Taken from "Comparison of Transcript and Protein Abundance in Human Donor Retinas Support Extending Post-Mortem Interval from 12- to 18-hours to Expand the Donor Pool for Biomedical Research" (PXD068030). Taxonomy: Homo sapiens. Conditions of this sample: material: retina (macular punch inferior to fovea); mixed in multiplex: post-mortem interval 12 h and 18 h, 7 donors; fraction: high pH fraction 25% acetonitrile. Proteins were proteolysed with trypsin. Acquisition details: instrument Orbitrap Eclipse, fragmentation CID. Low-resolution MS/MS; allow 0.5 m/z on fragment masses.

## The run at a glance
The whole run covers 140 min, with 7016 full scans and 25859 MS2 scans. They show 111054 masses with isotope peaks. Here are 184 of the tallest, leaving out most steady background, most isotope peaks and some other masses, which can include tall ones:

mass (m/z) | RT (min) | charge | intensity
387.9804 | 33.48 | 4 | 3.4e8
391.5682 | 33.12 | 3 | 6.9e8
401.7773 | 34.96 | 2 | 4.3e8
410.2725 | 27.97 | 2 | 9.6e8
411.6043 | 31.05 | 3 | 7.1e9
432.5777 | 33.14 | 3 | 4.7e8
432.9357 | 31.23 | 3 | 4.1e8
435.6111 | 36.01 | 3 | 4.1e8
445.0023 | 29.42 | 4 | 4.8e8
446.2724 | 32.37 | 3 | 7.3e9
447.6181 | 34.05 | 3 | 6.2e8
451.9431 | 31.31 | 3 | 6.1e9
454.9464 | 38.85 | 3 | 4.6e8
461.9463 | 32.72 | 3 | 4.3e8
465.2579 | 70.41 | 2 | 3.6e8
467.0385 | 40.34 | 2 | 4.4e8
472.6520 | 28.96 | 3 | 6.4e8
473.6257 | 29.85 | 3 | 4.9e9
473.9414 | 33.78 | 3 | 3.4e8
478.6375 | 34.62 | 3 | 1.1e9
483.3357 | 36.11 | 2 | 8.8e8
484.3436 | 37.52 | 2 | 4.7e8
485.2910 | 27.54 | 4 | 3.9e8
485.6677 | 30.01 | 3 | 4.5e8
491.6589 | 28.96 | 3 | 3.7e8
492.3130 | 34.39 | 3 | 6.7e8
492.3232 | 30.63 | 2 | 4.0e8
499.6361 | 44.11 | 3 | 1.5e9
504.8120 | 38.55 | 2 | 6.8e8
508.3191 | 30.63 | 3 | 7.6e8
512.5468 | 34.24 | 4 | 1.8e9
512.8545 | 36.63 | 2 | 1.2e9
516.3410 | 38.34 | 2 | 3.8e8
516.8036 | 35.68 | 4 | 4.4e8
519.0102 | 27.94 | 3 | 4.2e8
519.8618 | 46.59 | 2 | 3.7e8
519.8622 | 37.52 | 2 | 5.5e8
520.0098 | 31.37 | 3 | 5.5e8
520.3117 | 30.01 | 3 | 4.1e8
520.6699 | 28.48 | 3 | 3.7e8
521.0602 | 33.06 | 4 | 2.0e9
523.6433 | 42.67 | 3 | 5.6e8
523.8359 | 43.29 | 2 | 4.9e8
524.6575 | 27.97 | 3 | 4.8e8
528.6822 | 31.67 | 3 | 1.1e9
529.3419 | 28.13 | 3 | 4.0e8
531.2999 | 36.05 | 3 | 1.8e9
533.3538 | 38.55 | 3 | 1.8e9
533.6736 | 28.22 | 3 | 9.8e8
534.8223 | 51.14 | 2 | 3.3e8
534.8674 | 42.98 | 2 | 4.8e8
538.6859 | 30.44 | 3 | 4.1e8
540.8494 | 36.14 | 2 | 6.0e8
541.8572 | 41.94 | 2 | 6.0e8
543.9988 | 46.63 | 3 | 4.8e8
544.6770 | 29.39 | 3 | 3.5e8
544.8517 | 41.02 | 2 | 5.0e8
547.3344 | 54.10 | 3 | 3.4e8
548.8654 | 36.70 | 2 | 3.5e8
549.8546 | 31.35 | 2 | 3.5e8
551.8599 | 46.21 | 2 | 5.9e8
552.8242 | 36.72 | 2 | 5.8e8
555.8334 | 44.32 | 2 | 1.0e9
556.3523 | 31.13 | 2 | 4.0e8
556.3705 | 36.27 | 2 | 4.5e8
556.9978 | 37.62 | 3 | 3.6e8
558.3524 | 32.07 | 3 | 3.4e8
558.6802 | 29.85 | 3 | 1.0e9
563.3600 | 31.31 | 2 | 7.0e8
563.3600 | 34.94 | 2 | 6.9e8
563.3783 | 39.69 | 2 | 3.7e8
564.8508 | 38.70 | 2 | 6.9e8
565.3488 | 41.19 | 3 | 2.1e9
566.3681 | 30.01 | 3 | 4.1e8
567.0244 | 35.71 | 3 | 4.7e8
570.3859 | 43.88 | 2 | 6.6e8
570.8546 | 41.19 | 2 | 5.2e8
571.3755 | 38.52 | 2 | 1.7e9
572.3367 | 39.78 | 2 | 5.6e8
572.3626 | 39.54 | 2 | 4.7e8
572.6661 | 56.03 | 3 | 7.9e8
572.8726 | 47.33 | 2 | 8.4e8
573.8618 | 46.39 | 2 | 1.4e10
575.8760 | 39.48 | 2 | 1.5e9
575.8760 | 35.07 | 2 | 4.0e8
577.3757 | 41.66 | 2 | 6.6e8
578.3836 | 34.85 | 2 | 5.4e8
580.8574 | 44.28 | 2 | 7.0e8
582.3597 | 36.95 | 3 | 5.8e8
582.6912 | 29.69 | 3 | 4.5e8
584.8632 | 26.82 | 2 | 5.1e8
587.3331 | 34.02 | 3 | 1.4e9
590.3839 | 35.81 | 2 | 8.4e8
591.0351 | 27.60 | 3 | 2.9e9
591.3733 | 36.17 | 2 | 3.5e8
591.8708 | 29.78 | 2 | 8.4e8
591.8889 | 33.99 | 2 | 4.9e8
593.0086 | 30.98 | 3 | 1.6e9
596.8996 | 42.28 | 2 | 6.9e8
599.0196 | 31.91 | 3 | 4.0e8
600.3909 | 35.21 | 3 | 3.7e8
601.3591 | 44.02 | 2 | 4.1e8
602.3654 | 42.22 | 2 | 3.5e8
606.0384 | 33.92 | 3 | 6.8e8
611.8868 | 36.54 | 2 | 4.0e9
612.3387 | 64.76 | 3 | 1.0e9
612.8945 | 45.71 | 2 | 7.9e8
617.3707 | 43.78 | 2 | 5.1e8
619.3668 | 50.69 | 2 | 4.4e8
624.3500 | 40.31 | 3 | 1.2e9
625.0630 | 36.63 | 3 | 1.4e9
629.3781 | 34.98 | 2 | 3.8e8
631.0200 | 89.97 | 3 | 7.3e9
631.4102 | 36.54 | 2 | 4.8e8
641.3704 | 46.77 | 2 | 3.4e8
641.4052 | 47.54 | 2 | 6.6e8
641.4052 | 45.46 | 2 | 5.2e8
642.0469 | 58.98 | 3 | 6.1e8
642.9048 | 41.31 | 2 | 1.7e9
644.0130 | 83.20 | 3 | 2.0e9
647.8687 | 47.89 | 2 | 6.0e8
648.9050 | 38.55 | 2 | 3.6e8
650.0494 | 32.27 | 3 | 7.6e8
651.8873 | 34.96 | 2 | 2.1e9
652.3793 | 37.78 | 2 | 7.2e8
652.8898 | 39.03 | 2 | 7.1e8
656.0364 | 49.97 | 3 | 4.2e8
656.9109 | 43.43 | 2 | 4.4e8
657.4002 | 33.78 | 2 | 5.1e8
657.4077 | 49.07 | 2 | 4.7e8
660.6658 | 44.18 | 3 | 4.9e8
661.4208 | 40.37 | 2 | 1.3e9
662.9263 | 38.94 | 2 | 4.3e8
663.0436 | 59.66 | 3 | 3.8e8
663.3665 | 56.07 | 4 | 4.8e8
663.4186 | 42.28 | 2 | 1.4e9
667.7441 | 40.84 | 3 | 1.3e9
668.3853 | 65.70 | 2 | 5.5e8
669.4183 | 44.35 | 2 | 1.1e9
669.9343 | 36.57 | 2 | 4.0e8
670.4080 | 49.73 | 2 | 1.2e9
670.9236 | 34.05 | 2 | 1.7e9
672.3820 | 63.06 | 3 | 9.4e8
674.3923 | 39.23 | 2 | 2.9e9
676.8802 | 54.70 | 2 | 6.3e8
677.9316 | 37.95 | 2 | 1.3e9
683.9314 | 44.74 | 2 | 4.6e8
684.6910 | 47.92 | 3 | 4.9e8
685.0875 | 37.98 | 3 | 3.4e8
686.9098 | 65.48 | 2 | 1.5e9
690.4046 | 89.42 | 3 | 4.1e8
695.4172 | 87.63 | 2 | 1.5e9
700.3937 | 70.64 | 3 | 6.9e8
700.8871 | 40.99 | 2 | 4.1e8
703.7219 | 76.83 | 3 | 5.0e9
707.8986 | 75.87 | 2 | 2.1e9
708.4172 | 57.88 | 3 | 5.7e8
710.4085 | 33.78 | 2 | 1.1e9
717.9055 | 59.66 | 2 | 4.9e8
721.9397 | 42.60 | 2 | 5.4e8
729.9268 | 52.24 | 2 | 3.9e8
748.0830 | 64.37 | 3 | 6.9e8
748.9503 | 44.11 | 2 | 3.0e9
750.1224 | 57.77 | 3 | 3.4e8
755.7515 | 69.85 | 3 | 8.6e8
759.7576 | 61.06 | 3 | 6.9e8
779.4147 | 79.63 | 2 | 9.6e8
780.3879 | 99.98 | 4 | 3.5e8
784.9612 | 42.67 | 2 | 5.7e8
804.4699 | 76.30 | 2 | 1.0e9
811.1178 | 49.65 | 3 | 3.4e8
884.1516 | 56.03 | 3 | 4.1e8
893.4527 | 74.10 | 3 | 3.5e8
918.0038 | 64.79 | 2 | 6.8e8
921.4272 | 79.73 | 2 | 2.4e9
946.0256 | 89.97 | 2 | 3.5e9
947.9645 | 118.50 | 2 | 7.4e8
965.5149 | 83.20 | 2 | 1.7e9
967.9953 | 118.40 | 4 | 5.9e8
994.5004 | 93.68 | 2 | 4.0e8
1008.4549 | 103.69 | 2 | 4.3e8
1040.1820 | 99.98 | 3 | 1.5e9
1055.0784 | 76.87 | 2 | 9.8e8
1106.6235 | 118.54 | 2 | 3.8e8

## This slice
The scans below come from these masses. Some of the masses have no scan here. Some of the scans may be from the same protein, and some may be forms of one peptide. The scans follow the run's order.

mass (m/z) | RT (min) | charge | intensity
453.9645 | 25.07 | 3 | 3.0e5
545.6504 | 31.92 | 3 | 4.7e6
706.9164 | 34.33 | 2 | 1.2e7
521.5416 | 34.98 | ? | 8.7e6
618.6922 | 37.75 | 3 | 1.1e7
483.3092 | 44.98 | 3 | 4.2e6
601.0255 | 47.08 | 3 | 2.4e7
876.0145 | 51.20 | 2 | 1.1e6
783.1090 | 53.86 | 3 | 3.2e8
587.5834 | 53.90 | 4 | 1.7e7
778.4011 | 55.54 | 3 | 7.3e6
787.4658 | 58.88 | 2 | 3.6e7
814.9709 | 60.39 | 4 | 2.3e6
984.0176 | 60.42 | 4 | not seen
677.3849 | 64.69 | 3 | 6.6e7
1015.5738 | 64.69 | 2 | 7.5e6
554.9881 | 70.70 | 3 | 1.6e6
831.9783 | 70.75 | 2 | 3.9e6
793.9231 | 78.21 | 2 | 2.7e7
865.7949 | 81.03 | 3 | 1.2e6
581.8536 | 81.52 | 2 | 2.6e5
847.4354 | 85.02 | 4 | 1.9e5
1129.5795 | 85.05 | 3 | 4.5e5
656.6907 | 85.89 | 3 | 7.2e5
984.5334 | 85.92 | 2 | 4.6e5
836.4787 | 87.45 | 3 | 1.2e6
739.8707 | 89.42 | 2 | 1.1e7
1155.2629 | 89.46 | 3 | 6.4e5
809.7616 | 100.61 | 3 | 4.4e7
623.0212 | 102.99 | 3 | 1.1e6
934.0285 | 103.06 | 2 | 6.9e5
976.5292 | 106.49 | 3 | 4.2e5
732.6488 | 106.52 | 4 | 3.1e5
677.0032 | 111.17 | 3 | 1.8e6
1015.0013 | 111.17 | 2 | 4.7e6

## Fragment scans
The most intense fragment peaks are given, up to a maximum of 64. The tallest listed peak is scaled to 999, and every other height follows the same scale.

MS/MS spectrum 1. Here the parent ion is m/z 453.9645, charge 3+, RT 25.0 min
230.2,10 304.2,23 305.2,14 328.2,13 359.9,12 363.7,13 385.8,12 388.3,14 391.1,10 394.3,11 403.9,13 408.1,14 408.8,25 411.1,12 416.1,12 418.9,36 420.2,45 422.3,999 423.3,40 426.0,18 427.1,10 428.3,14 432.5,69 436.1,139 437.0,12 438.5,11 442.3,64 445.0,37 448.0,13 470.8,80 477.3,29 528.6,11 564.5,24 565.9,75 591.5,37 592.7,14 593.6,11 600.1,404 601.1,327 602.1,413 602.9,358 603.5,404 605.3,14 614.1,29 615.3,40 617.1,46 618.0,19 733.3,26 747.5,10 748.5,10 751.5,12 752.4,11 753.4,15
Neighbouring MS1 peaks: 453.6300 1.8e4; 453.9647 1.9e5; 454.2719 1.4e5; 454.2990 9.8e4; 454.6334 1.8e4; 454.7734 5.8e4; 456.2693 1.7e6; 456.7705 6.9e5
Leading candidate: none found

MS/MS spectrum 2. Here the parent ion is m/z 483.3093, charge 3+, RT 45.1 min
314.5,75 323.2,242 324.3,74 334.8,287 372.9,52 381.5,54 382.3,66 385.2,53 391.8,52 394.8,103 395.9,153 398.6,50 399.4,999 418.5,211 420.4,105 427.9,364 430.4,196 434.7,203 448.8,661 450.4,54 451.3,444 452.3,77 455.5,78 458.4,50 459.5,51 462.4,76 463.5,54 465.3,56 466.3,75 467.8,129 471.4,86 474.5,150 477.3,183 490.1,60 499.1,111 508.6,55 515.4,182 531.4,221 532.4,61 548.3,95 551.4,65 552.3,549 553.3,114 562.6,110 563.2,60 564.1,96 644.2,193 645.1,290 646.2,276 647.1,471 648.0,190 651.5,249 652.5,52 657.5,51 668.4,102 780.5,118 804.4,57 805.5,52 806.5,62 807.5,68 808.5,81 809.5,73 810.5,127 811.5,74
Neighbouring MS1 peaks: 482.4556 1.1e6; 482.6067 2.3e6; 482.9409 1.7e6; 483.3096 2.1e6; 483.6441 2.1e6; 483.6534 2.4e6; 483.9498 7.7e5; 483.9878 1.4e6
Leading candidate: (+304.21)-LIHEVTK(+304.21)
Confidence: 0.95
Peaks accounted for:
334.8,b3 2+
399.4,b4 2+
448.8,b5 2+
451.3,y1
452.3,y1 isotope
459.5,y5 2+
531.4,b2
532.4,b2 isotope
552.3,y2
553.3,y2 isotope
651.5,y3
652.5,y3 isotope
668.4,b3
780.5,y4

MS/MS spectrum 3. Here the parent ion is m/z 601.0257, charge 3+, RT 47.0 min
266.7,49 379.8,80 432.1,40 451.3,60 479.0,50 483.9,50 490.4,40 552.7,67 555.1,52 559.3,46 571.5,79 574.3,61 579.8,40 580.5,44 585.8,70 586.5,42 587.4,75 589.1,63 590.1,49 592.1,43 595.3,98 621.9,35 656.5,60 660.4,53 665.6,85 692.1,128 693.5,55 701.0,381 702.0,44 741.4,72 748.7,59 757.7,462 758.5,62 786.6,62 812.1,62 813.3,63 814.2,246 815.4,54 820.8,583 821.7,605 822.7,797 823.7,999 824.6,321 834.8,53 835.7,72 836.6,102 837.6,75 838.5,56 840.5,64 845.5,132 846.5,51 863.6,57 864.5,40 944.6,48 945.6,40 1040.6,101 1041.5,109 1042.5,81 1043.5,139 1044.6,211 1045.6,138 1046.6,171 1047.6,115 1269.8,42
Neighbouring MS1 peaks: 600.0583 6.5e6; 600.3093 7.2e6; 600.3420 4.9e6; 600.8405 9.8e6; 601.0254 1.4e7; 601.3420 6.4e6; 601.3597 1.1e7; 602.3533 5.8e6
Leading candidate: (+304.21)-ARPEVVGQTSALLR
Confidence: 0.99
Peaks accounted for:
266.7,b2 2+
379.8,b4 2+
479.0,b6 2+
559.3,y5
571.5,b8 2+
595.3,p-H2O 3+
621.9,b9 2+
660.4,y6
665.6,b10 2+
692.1,b11-H2O 2+
701.0,b11 2+
741.4,b4-NH3
757.7,b12 2+
814.2,b13 2+
840.5,b5-NH3
845.5,y8
846.5,y8 isotope
944.6,y9
1043.5,y10
1269.8,y12

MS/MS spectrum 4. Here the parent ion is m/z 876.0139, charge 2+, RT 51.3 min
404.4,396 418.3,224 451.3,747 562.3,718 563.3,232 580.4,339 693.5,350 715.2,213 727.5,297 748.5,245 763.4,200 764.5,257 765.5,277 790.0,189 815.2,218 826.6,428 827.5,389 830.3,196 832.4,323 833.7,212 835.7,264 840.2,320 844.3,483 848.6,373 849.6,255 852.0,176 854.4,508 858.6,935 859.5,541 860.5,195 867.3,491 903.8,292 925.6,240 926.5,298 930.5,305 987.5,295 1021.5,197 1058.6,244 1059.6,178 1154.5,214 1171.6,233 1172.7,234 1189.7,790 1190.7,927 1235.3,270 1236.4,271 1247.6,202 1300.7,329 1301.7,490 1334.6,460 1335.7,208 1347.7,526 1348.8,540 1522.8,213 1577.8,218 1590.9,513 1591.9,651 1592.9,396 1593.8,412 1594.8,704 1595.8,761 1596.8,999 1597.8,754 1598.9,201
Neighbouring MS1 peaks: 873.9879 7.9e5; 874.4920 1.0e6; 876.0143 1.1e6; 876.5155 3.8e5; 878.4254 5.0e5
Leading candidate: (+304.21)-VGTPAEQALEK(+304.21)
Confidence: 0.99
Peaks accounted for:
404.4,b1
451.3,y1
562.3,b3
580.4,y2
693.5,y3
764.5,y4
867.3,p-H2O 2+
987.5,b7
1021.5,y6
1058.6,b8
1059.6,b8 isotope
1171.6,b9
1172.7,y8-NH3
1189.7,y8
1300.7,b10
1347.7,y10
1348.8,y10 isotope

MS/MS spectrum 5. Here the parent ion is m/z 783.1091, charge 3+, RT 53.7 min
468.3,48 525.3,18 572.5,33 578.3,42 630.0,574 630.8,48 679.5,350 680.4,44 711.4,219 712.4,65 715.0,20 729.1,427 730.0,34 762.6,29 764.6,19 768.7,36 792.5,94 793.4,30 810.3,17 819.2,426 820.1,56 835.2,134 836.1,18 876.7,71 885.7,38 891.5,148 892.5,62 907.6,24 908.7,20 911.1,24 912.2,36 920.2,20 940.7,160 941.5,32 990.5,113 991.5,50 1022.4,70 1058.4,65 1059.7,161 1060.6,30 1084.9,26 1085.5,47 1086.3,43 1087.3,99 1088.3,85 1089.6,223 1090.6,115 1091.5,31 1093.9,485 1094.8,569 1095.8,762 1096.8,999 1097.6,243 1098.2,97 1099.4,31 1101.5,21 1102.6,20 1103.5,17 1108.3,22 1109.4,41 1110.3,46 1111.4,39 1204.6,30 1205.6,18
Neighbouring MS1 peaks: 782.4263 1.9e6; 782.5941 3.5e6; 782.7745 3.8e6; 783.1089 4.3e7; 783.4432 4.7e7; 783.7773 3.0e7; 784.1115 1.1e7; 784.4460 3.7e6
Leading candidate: (+304.21)-YGADK(+304.21)DVVVLTSSQTR
Confidence: 0.99
Peaks accounted for:
468.3,b1
525.3,b2
630.0,b6 2+
679.5,b7 2+ or y6
711.4,b4
712.4,b4 isotope
729.1,b8 2+
792.5,y7
793.4,y7 isotope
819.2,y12 2+
835.2,b10 2+
885.7,b11 2+
891.5,y8
892.5,y8 isotope
912.2,y14 2+
940.7,y15 2+
990.5,y9
991.5,y9 isotope
1087.3,b15 2+
1089.6,y10
1090.6,y10 isotope
1204.6,y11
1205.6,y11 isotope

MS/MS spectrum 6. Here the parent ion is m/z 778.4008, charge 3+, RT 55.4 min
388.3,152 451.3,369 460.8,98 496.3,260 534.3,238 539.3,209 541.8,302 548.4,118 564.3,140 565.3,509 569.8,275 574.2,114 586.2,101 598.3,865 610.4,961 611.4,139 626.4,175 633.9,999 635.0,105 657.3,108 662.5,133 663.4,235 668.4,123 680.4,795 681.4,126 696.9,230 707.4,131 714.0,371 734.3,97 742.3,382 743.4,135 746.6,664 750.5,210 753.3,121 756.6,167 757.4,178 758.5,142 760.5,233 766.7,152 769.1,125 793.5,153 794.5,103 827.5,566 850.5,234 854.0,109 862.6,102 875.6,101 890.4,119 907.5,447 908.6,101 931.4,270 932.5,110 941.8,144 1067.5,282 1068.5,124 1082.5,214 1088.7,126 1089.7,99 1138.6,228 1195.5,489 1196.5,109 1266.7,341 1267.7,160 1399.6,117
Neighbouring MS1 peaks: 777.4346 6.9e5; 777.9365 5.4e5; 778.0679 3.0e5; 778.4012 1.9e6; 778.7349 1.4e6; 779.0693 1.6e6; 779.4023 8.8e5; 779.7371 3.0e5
Leading candidate: (+304.21)-AYAPSGC(+57.02)AIAC(+57.02)GGLDNK(+304.21)
Confidence: 0.99
Peaks accounted for:
451.3,y1
534.3,y7 2+
539.3,b2
541.8,b8 2+
548.4,y2-NH3
565.3,y2
569.8,y8 2+
598.3,b9 2+
610.4,b3
611.4,b3 isotope
626.4,y9 2+
633.9,b10 2+
663.4,y3-NH3
680.4,y3
681.4,y3 isotope
707.4,b4
714.0,b11 2+
742.3,b12 2+ or y11 2+
793.5,y4
827.5,b14 2+
850.5,y5
862.6,y14 2+
907.5,y6
908.6,y6 isotope
1067.5,y7
1068.5,y7 isotope
1082.5,b8
1138.6,y8
1195.5,b9
1196.5,b9 isotope
1266.7,b10
1267.7,b10 isotope

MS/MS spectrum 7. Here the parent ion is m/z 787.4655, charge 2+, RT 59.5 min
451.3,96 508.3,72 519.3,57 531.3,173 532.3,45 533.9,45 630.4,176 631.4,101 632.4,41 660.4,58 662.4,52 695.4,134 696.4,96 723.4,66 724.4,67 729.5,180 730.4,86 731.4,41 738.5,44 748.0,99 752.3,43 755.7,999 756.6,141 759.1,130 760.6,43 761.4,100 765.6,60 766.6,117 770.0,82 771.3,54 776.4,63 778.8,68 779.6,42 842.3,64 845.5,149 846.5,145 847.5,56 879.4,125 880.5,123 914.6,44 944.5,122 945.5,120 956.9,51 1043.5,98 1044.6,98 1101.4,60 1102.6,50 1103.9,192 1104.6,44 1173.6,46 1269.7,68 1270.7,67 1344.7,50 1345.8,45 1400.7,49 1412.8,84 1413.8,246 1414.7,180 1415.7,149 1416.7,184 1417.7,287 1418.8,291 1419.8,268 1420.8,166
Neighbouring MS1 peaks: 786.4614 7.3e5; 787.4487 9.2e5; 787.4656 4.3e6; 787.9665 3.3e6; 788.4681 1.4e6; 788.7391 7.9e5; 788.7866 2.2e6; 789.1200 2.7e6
Relative to scan 3, this peptide measures about 227.14 Da lighter. The peaks in common include that scan's y6, y8, y9 and y10.
Leading candidate: (+304.21)-PEVVGQTSALLR
Confidence: 0.90
Peaks accounted for:
531.3,b2
532.3,b2 isotope
630.4,b3
660.4,y6
729.5,b4
730.4,b4 isotope
845.5,y8
914.6,b6
944.5,y9
1043.5,y10
1102.6,b8
1173.6,b9
1269.7,b10-NH3
1270.7,b10-NH3 isotope

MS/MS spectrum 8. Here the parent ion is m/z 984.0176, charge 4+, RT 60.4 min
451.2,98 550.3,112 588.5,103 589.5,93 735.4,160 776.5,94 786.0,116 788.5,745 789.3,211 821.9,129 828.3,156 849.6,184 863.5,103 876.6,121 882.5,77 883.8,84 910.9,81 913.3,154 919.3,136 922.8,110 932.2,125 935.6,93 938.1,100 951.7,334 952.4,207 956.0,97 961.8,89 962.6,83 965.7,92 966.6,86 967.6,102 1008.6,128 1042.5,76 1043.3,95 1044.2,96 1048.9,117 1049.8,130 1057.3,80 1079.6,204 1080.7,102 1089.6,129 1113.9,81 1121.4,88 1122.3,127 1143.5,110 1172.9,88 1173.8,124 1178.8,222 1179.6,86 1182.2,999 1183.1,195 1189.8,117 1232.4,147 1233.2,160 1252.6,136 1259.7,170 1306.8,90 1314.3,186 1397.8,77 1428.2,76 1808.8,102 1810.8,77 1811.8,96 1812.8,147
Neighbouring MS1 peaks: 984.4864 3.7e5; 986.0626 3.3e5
Leading candidate: (+304.21)-ILQEYQVQYTPQGDSDN(+0.98)GK(+304.21)ENQTVHK(+304.21)
Confidence: 0.70
Other candidates: (+304.21)-ILQEYQVQYTPQGDSDNGK(+304.21)ENQ(+0.98)TVHK(+304.21) (confidence 0.05); (+304.21)-ILQEYQVQYTPQGDSDNGK(+304.21)EN(+0.98)QTVHK(+304.21) (confidence 0.05)
Localization is not certain.
Peaks accounted for, taking the likeliest candidate:
451.2,y1
588.5,y2
786.0,b10 2+
788.5,y4 or b4
876.6,y18 3+
882.5,y10 2+
919.3,y19 3+
951.7,b5
952.4,y20 3+
1079.6,b6
1080.7,b6 isotope
1178.8,b7
1179.6,b7 isotope
1182.2,y16 2+
1306.8,b8
1314.3,y18 2+
1428.2,y20 2+

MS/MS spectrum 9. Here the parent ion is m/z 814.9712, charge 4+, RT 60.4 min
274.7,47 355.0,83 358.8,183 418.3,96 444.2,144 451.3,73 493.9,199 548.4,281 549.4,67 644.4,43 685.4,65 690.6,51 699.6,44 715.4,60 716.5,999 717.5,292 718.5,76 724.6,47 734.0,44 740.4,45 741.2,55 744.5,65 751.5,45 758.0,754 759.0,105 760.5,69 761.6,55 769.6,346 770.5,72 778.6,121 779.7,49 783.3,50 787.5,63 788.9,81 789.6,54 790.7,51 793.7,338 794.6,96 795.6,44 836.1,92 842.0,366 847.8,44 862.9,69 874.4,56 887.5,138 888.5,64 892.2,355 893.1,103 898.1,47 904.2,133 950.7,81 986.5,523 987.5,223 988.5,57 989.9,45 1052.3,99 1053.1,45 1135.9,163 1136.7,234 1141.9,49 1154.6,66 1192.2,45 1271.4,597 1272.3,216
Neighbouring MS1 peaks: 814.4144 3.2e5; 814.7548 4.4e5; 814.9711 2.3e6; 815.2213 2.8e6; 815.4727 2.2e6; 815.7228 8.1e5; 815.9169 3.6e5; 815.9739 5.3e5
Leading candidate: (+304.21)-IPENEVPAPVK(+304.21)PVTDSTSAPAPK(+304.21)
Confidence: 0.99
Peaks accounted for:
274.7,y2 2+
358.8,y4 2+
418.3,b1
444.2,b5 2+
451.3,y1
493.9,b6 2+
548.4,y2
549.4,y2 isotope
644.4,b3
716.5,y4
717.5,y4 isotope
740.4,b4-H2O
758.0,y17 3+
769.6,y5-H2O
787.5,y5
874.4,y6
887.5,b5
888.5,b5 isotope
892.2,b11 2+
986.5,b6
987.5,b6 isotope
1052.3,y15 2+
1135.9,y17 2+
1154.6,b8
1192.2,b17 2+
1271.4,b19 2+

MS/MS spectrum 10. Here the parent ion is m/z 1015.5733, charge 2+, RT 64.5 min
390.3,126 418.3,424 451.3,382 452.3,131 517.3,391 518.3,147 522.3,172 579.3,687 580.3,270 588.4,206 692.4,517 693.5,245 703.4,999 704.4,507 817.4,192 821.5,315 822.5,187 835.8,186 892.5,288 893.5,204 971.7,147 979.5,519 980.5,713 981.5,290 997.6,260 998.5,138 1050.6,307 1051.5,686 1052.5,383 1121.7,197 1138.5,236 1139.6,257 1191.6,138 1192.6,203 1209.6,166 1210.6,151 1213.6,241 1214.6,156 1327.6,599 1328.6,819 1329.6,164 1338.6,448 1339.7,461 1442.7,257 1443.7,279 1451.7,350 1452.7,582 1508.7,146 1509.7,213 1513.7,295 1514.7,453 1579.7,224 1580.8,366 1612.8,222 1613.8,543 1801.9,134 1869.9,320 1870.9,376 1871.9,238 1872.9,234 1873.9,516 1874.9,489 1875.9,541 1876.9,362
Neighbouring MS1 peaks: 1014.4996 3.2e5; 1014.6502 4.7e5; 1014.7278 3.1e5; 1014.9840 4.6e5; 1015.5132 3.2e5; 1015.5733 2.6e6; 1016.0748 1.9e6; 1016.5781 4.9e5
Leading candidate: (+304.21)-LVADNYASAELGAK(+304.21)
Confidence: 0.99
Peaks accounted for:
390.3,a1
418.3,b1
451.3,y1
452.3,y1 isotope
517.3,b2
518.3,b2 isotope
522.3,y2
579.3,y3
580.3,y3 isotope
588.4,b3
692.4,y4
693.5,y4 isotope
703.4,b4
704.4,b4 isotope
817.4,b5
821.5,y5
822.5,y5 isotope
892.5,y6
893.5,y6 isotope
979.5,y7
980.5,b6
981.5,b6 isotope
1050.6,y8
1051.5,b7
1052.5,b7 isotope
1138.5,b8
1191.6,b9-H2O
1192.6,b9-NH3
1209.6,b9
1210.6,b9 isotope
1213.6,y9
1214.6,y9 isotope
1327.6,y10
1338.6,b10
1339.7,b10 isotope
1442.7,y11
1443.7,y11 isotope
1451.7,b11
1508.7,b12
1513.7,y12
1579.7,b13
1612.8,y13

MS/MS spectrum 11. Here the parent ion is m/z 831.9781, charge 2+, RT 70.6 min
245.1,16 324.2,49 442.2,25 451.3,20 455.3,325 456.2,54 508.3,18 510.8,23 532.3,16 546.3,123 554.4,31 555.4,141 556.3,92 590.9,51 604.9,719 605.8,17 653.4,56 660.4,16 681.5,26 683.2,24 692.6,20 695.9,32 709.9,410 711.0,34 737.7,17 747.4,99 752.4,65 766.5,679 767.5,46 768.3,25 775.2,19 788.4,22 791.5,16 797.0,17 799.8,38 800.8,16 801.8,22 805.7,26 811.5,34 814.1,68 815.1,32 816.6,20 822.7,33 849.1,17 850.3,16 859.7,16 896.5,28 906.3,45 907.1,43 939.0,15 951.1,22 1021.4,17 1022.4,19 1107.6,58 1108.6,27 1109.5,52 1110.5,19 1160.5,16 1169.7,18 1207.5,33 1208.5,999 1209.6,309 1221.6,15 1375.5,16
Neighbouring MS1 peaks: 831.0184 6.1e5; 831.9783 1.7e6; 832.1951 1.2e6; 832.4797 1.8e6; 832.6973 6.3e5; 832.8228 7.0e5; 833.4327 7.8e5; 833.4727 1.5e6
Leading candidate: (+304.21)-HNPGGPSSAVPLLL
Confidence: 0.99
Peaks accounted for:
245.1,y2
442.2,b1
455.3,y4
456.2,y4 isotope
546.3,b9-H2O 2+
554.4,y5
555.4,b9 2+
604.9,b10 2+
653.4,b3
709.9,b12 2+
766.5,b13 2+
896.5,y9
1107.6,y12
1108.6,y12 isotope
1109.5,b9
1110.5,b9 isotope
1208.5,b10
1209.6,b10 isotope

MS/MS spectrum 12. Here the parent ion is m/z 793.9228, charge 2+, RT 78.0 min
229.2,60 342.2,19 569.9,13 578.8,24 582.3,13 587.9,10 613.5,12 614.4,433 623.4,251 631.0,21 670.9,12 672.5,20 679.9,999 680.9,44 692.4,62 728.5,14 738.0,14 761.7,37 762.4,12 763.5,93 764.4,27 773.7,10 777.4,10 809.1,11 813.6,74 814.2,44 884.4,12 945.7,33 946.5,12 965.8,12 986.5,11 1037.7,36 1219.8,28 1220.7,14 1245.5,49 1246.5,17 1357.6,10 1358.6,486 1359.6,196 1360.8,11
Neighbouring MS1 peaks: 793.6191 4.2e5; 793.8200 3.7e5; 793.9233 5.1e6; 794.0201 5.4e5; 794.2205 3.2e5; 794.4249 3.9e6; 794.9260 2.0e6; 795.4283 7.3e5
Leading candidate: (+304.21)-YNPGSYSTAIPL
Confidence: 0.99
Peaks accounted for:
229.2,y2
342.2,y3
986.5,b6
1245.5,b9
1246.5,b9 isotope
1358.6,b10
1359.6,b10 isotope

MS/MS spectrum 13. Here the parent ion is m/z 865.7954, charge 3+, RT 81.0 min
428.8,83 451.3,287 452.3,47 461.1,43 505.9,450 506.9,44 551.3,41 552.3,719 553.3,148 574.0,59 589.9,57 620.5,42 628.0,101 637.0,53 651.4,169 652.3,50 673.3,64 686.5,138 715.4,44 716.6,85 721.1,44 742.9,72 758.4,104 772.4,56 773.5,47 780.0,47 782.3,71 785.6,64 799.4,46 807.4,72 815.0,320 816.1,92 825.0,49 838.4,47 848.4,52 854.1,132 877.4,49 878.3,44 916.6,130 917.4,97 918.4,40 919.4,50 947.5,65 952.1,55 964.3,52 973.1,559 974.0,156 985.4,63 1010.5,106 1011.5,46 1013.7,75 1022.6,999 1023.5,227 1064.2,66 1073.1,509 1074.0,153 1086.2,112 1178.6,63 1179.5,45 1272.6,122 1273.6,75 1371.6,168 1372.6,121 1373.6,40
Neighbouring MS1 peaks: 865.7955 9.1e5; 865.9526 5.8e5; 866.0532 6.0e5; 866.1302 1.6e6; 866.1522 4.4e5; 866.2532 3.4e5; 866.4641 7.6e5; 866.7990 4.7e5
Leading candidate: (+304.21)-LASM(+15.99)DFSTVVSEEDLVTK(+304.21)
Confidence: 0.90
Peaks accounted for:
451.3,y1
452.3,y1 isotope
552.3,y2
553.3,y2 isotope
628.0,b9-H2O 2+
651.4,y3
652.3,y3 isotope
686.5,b10 2+
838.4,b5
916.6,b14 2+
973.1,b15 2+
985.4,b6
1010.5,y15 2+
1022.6,b16 2+
1073.1,b17 2+
1272.6,b9
1273.6,b9 isotope
1371.6,b10
1372.6,b10 isotope

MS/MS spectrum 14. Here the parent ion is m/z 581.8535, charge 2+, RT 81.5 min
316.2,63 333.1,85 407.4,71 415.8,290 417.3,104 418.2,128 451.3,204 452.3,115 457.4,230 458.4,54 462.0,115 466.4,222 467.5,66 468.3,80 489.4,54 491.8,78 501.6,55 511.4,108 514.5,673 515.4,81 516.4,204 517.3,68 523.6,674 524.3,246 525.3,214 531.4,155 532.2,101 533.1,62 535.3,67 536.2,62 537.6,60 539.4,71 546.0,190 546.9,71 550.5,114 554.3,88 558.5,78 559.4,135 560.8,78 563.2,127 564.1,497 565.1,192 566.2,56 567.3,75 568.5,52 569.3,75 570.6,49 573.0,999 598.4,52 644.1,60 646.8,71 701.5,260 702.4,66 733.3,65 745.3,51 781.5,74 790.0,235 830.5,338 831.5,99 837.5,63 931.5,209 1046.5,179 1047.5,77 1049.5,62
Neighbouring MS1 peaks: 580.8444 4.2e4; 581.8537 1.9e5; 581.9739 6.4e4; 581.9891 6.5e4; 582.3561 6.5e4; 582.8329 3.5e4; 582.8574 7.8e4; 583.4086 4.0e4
Leading candidate: (+304.21)-LLGLETNV
Confidence: 0.98
Peaks accounted for:
316.2,y3-NH3
333.1,y3
418.2,b1
462.0,y4
531.4,b2
573.0,p-H2O 2+
701.5,b4
702.4,b4 isotope
745.3,y7
830.5,b5
831.5,b5 isotope
931.5,b6

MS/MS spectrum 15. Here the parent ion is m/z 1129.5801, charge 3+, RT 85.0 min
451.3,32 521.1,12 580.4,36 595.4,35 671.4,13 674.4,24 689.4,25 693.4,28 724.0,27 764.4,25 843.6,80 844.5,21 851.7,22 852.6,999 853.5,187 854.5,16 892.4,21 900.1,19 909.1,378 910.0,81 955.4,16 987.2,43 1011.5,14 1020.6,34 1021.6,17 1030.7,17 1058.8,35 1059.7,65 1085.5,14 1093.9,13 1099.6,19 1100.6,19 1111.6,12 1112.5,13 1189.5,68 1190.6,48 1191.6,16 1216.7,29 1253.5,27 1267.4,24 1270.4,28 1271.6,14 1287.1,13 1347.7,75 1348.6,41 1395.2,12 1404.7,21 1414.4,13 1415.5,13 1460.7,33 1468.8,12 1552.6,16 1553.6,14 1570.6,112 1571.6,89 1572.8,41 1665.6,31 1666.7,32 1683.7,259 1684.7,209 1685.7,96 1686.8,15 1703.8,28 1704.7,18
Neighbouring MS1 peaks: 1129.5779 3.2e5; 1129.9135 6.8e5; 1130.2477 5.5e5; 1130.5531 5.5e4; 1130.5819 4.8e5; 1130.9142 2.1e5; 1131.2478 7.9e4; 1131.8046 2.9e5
Compared with scan 4, this peptide measures about 1635.71 Da heavier. The peaks in common include that scan's y1, y2, y3, y4 and y8.
Leading candidate: SLGPLGGGSQTWEGSGVLPC(+57.02)VGTPAEQALEK(+304.21)
Confidence: 0.99
Peaks accounted for:
451.3,y1
580.4,y2
595.4,y8 2+
674.4,y10 2+
693.4,y3
724.0,y11 2+
764.4,y4
843.6,y13-H2O 2+
852.6,y13 2+
892.4,y5
909.1,y14 2+
987.2,y16 2+
1020.6,b21 2+
1189.5,y8
1190.6,y8 isotope
1216.7,y20 2+
1253.5,b13-NH3
1267.4,y21 2+
1270.4,b13
1271.6,b13 isotope
1570.6,b17
1571.6,b17 isotope
1683.7,b18
1684.7,b18 isotope
1703.8,y13
1704.7,y13 isotope

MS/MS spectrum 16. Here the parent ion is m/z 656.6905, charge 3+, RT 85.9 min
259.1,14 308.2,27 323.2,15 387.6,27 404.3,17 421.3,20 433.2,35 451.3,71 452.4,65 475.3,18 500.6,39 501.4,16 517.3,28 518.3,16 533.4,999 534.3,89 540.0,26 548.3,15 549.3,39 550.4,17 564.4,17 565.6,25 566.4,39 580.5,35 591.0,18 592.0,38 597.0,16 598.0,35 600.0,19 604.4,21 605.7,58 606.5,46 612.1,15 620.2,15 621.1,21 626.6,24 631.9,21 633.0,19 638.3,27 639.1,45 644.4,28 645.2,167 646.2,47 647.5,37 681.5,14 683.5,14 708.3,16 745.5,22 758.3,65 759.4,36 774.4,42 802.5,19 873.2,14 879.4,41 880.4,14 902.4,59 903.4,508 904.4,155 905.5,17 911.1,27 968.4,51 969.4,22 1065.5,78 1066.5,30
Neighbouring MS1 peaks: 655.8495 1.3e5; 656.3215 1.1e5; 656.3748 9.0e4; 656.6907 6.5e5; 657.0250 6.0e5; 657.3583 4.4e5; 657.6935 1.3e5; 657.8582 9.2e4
Leading candidate: (+304.21)-VLQEEPPLLPGHMGF
Confidence: 0.99
Peaks accounted for:
517.3,b2
533.4,y10 2+
549.3,b7 2+
645.2,y6
646.2,y6 isotope
758.3,y7
759.4,y7 isotope
774.4,b4
903.4,b5
904.4,b5 isotope
968.4,y9
969.4,y9 isotope
1065.5,y10
1066.5,y10 isotope

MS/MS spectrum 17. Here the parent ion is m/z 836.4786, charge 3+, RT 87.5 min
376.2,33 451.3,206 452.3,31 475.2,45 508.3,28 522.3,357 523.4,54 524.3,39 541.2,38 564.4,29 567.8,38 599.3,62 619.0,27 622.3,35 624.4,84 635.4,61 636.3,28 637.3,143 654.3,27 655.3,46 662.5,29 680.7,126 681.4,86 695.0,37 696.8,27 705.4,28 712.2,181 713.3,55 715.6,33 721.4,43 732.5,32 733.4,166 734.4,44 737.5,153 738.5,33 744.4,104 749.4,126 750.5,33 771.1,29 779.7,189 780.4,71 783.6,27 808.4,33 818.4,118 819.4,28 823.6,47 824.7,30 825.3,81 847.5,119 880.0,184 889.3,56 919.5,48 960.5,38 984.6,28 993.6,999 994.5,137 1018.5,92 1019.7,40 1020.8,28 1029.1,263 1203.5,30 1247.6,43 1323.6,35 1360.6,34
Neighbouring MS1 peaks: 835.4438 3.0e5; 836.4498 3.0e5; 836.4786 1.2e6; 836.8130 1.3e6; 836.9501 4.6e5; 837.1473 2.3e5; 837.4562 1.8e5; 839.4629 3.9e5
Leading candidate: (+304.21)-INESAEGEIIIDGINIAK(+304.21)
Confidence: 0.99
Peaks accounted for:
451.3,y1
452.3,y1 isotope
522.3,y2
523.4,y2 isotope
624.4,b9 2+
635.4,y3
636.3,y3 isotope
680.7,b10 2+
732.5,y4-NH3
737.5,b11 2+
749.4,y4
750.5,y4 isotope
780.4,y12 2+
823.6,b13 2+
880.0,b14 2+
919.5,y6
993.6,b16 2+
1029.1,b17 2+
1247.6,b9
1360.6,b10

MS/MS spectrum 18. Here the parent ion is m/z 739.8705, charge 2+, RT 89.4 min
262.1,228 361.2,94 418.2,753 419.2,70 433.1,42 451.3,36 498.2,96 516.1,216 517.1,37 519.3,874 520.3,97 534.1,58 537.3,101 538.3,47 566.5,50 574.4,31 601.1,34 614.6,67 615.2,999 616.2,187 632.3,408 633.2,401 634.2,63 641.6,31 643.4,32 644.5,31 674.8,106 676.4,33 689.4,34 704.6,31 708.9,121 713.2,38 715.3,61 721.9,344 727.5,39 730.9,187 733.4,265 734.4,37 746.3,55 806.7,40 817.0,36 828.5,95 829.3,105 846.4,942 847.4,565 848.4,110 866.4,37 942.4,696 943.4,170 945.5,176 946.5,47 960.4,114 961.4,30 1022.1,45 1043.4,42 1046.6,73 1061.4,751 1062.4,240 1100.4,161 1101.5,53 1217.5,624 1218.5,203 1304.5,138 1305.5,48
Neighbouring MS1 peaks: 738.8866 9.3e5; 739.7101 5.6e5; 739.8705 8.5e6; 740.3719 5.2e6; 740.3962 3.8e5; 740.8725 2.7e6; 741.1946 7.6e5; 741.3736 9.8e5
Leading candidate: no confident match

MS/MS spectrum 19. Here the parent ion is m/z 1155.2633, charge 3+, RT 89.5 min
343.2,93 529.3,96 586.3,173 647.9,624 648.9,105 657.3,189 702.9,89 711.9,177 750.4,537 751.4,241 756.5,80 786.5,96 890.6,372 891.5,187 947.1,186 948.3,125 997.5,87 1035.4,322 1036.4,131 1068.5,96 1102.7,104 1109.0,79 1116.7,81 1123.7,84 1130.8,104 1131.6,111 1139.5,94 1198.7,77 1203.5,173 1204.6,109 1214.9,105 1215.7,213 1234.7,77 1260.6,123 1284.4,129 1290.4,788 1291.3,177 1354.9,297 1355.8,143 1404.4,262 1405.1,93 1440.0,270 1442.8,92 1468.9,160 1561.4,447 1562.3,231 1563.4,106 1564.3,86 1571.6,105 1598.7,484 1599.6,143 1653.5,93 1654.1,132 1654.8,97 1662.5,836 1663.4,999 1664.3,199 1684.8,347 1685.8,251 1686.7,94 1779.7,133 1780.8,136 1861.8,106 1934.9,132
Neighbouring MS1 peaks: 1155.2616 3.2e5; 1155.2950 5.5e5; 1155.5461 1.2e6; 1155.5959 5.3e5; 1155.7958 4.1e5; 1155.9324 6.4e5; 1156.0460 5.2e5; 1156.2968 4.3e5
Leading candidate: (+304.21)-TLDGEAGSPAGPDVLPTDGQAAAAQLVAGWPAR
Confidence: 0.90
Peaks accounted for:
343.2,y3
529.3,y4
586.3,y5
657.3,y6
756.5,y7
786.5,b14 2+
890.6,y18 2+
947.1,y19 2+
997.5,y9
1035.4,b8
1036.4,b8 isotope
1068.5,y10
1102.7,y22 2+
1139.5,y11
1198.7,b23 2+
1203.5,b10
1204.6,b10 isotope
1214.9,y25 2+
1260.6,b11
1354.9,b26 2+
1404.4,b27 2+
1440.0,b28 2+
1561.4,b30 2+
1571.6,b14
1684.8,b15
1685.8,b15 isotope
1779.7,y18
1780.8,y18 isotope

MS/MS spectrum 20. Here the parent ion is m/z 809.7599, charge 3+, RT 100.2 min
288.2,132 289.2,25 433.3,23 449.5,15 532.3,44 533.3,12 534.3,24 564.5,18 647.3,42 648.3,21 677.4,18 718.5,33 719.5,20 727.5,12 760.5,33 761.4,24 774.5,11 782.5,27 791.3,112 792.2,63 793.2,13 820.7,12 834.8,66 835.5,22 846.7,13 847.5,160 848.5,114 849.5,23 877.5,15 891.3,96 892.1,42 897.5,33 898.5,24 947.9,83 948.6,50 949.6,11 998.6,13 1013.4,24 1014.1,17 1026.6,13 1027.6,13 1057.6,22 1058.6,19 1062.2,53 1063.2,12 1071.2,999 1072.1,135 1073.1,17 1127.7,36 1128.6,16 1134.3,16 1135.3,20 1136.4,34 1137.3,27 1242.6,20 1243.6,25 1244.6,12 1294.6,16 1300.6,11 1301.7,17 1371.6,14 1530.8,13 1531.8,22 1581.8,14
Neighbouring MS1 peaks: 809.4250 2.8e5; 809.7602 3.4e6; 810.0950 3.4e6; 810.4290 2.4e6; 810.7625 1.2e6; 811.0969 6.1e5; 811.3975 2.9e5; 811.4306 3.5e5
Leading candidate: (+304.21)-QVWEPLQDTEHLIMDLR
Confidence: 0.99
Peaks accounted for:
288.2,y2
433.3,b1
532.3,b2
533.3,b2 isotope
534.3,y4
647.3,y5
648.3,y5 isotope
718.5,b3
719.5,b3 isotope
760.5,y6
791.3,y13 2+
847.5,b4
891.3,b12 2+
897.5,y7
898.5,y7 isotope
947.9,b13 2+
948.6,y15 2+
1026.6,y8
1057.6,b6
1242.6,y10
1530.8,b10

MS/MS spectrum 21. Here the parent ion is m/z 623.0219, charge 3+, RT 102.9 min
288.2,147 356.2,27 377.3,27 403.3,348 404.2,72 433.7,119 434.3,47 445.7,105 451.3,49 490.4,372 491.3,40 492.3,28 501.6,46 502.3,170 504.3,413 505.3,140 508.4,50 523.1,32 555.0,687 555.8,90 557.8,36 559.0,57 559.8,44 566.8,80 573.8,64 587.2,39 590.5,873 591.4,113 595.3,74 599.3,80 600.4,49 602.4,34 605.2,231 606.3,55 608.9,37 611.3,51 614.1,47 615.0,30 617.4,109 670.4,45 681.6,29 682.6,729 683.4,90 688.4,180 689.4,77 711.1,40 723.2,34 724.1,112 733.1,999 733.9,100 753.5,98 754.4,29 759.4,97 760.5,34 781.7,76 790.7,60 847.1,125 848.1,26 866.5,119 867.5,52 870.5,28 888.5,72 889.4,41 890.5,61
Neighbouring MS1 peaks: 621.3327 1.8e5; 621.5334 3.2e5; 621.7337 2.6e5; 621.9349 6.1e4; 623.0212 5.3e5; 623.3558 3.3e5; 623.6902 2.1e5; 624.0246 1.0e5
Leading candidate: (+304.21)-GEYVLLEAALTDLR
Confidence: 0.99
Peaks accounted for:
288.2,y2
403.3,y3
404.2,y3 isotope
490.4,b6 2+
504.3,y4
505.3,y4 isotope
555.0,b7 2+
557.8,y10 2+
590.5,b8 2+
599.3,y5-H2O
617.4,y5
670.4,y6-H2O
682.6,b10 2+
688.4,y6
689.4,y6 isotope
724.1,b11-H2O 2+
733.1,b11 2+
753.5,b4 or y13 2+
759.4,y7
760.5,y7 isotope
847.1,b13 2+
866.5,b5
867.5,b5 isotope
888.5,y8
889.4,y8 isotope

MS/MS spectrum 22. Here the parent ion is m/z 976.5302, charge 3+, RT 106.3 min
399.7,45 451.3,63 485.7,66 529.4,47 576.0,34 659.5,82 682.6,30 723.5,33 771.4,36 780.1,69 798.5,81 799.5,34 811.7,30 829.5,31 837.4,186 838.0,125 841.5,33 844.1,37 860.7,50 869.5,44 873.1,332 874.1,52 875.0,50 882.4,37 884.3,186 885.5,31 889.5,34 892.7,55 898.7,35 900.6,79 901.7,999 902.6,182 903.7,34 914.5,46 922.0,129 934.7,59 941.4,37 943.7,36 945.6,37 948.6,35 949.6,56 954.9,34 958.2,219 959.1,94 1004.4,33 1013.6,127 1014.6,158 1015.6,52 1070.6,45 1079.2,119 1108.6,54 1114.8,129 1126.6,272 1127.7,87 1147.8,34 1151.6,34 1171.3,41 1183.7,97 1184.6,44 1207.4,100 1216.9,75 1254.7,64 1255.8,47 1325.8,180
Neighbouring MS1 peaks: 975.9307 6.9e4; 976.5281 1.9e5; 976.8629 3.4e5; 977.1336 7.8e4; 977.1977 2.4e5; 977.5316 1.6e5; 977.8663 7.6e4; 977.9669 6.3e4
Leading candidate: VTSEVALAEILGADLQM(+15.99)LSGDPHLK(+304.21)
Confidence: 0.99
Peaks accounted for:
399.7,y4 2+
451.3,y1
529.4,y7 2+
659.5,y9 2+
723.5,y10 2+
771.4,b8
798.5,y4
799.5,y4 isotope
837.4,y12 2+
873.1,y13 2+
900.6,b9
901.7,y14 2+
958.2,y15 2+
1013.6,b10
1014.6,y16 2+
1079.2,y17 2+
1108.6,b11-H2O
1114.8,y18 2+
1126.6,b11
1127.7,b11 isotope
1171.3,y19 2+
1183.7,b12
1184.6,b12 isotope
1254.7,b13
1255.8,b13 isotope

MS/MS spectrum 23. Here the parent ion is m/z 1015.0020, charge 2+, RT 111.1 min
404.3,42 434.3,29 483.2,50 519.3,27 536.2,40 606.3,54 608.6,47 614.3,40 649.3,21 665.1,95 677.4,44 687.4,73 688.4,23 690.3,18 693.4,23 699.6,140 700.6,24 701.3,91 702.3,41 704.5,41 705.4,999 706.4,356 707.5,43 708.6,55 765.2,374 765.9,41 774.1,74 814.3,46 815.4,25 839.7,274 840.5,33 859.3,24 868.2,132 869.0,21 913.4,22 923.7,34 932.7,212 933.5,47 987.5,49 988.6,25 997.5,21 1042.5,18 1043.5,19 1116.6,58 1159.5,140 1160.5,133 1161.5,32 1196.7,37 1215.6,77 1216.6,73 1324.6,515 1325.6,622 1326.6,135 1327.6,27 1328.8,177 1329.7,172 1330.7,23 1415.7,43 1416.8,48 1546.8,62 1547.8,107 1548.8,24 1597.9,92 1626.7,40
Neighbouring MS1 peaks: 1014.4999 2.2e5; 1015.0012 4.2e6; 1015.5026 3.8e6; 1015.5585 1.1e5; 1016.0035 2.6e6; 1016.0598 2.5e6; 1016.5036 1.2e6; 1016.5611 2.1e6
Leading candidate: (+304.21)-VDSVPGQEVLSMMGEF
Confidence: 0.99
Peaks accounted for:
404.3,b1
483.2,y4
519.3,b2
606.3,b3
614.3,y5
677.4,a4
687.4,b4-H2O
701.3,y6
702.3,y6 isotope
705.4,b4
706.4,b4 isotope
814.3,y7
815.4,y7 isotope
859.3,b6
913.4,y8
987.5,b7
988.6,b7 isotope
1042.5,y9
1116.6,b8
1215.6,b9
1216.6,b9 isotope
1324.6,y12
1328.8,b10
1329.7,b10 isotope
1415.7,b11
1416.8,b11 isotope
1546.8,b12

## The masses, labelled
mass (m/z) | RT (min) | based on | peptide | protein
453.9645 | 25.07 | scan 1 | unlabelled | -
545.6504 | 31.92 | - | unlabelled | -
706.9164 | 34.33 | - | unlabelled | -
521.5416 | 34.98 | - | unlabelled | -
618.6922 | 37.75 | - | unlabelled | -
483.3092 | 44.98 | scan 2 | (+304.21)-LIHEVTK(+304.21) | GANAB
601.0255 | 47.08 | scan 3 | (+304.21)-ARPEVVGQTSALLR | RBP3
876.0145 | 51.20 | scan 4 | (+304.21)-VGTPAEQALEK(+304.21) | RBP3
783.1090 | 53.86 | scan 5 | (+304.21)-YGADK(+304.21)DVVVLTSSQTR | RBP3
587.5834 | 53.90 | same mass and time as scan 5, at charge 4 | (+304.21)-YGADK(+304.21)DVVVLTSSQTR | RBP3
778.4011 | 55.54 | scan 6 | (+304.21)-AYAPSGC(+57.02)AIAC(+57.02)GGLDNK(+304.21) | GNB5
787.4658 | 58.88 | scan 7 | (+304.21)-PEVVGQTSALLR | RBP3
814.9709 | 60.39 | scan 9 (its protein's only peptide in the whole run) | (+304.21)-IPENEVPAPVK(+304.21)PVTDSTSAPAPK(+304.21) | ITSN1 (rests on one peptide)
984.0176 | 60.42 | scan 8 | (+304.21)-ILQEYQVQYTPQGDSDN(+0.98)GK(+304.21)ENQTVHK(+304.21) (site uncertain) | GLS
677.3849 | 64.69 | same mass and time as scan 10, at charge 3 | (+304.21)-LVADNYASAELGAK(+304.21) | RBP3
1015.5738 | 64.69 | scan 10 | (+304.21)-LVADNYASAELGAK(+304.21) | RBP3
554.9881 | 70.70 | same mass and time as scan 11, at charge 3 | (+304.21)-HNPGGPSSAVPLLL | RBP3
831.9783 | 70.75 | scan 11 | (+304.21)-HNPGGPSSAVPLLL | RBP3
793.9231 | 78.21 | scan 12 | (+304.21)-YNPGSYSTAIPL | RBP3
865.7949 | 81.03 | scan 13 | (+304.21)-LASM(+15.99)DFSTVVSEEDLVTK(+304.21) | RBP3
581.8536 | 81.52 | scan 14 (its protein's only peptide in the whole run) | (+304.21)-LLGLETNV | ARHGEF26 (rests on one peptide)
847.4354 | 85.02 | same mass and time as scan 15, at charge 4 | SLGPLGGGSQTWEGSGVLPC(+57.02)VGTPAEQALEK(+304.21) | RBP3
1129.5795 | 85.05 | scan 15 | SLGPLGGGSQTWEGSGVLPC(+57.02)VGTPAEQALEK(+304.21) | RBP3
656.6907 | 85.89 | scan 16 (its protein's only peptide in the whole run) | (+304.21)-VLQEEPPLLPGHMGF | MAP2K7 (rests on one peptide)
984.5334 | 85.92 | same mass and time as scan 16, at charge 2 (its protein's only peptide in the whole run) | (+304.21)-VLQEEPPLLPGHMGF | MAP2K7 (rests on one peptide)
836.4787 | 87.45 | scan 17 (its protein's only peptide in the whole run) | (+304.21)-INESAEGEIIIDGINIAK(+304.21) | ABCC1 (rests on one peptide)
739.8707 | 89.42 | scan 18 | unlabelled | -
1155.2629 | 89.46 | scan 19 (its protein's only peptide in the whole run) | (+304.21)-TLDGEAGSPAGPDVLPTDGQAAAAQLVAGWPAR | DAB2IP (rests on one peptide)
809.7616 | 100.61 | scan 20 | (+304.21)-QVWEPLQDTEHLIMDLR | RBP3
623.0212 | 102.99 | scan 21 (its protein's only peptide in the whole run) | (+304.21)-GEYVLLEAALTDLR | SUSD2 (rests on one peptide)
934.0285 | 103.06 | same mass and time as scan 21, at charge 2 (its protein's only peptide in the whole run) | (+304.21)-GEYVLLEAALTDLR | SUSD2 (rests on one peptide)
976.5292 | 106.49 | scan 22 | VTSEVALAEILGADLQM(+15.99)LSGDPHLK(+304.21) | RBP3
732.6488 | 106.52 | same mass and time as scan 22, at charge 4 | VTSEVALAEILGADLQM(+15.99)LSGDPHLK(+304.21) | RBP3
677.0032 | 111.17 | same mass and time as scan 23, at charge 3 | (+304.21)-VDSVPGQEVLSMMGEF | RBP3
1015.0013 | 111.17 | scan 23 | (+304.21)-VDSVPGQEVLSMMGEF | RBP3

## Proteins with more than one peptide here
- Scans 3, 4, 5, 7, 10, 11, 12, 13, 15, 20, 22 and 23: 12 peptides of Retinol-binding protein 3 (RBP3, P10745). These scans cover residues 135-150, 221-236, 285-315, 354-371, 463-493, 652-665, 784-795, 947-960 and 975-999 of its 1247 residues.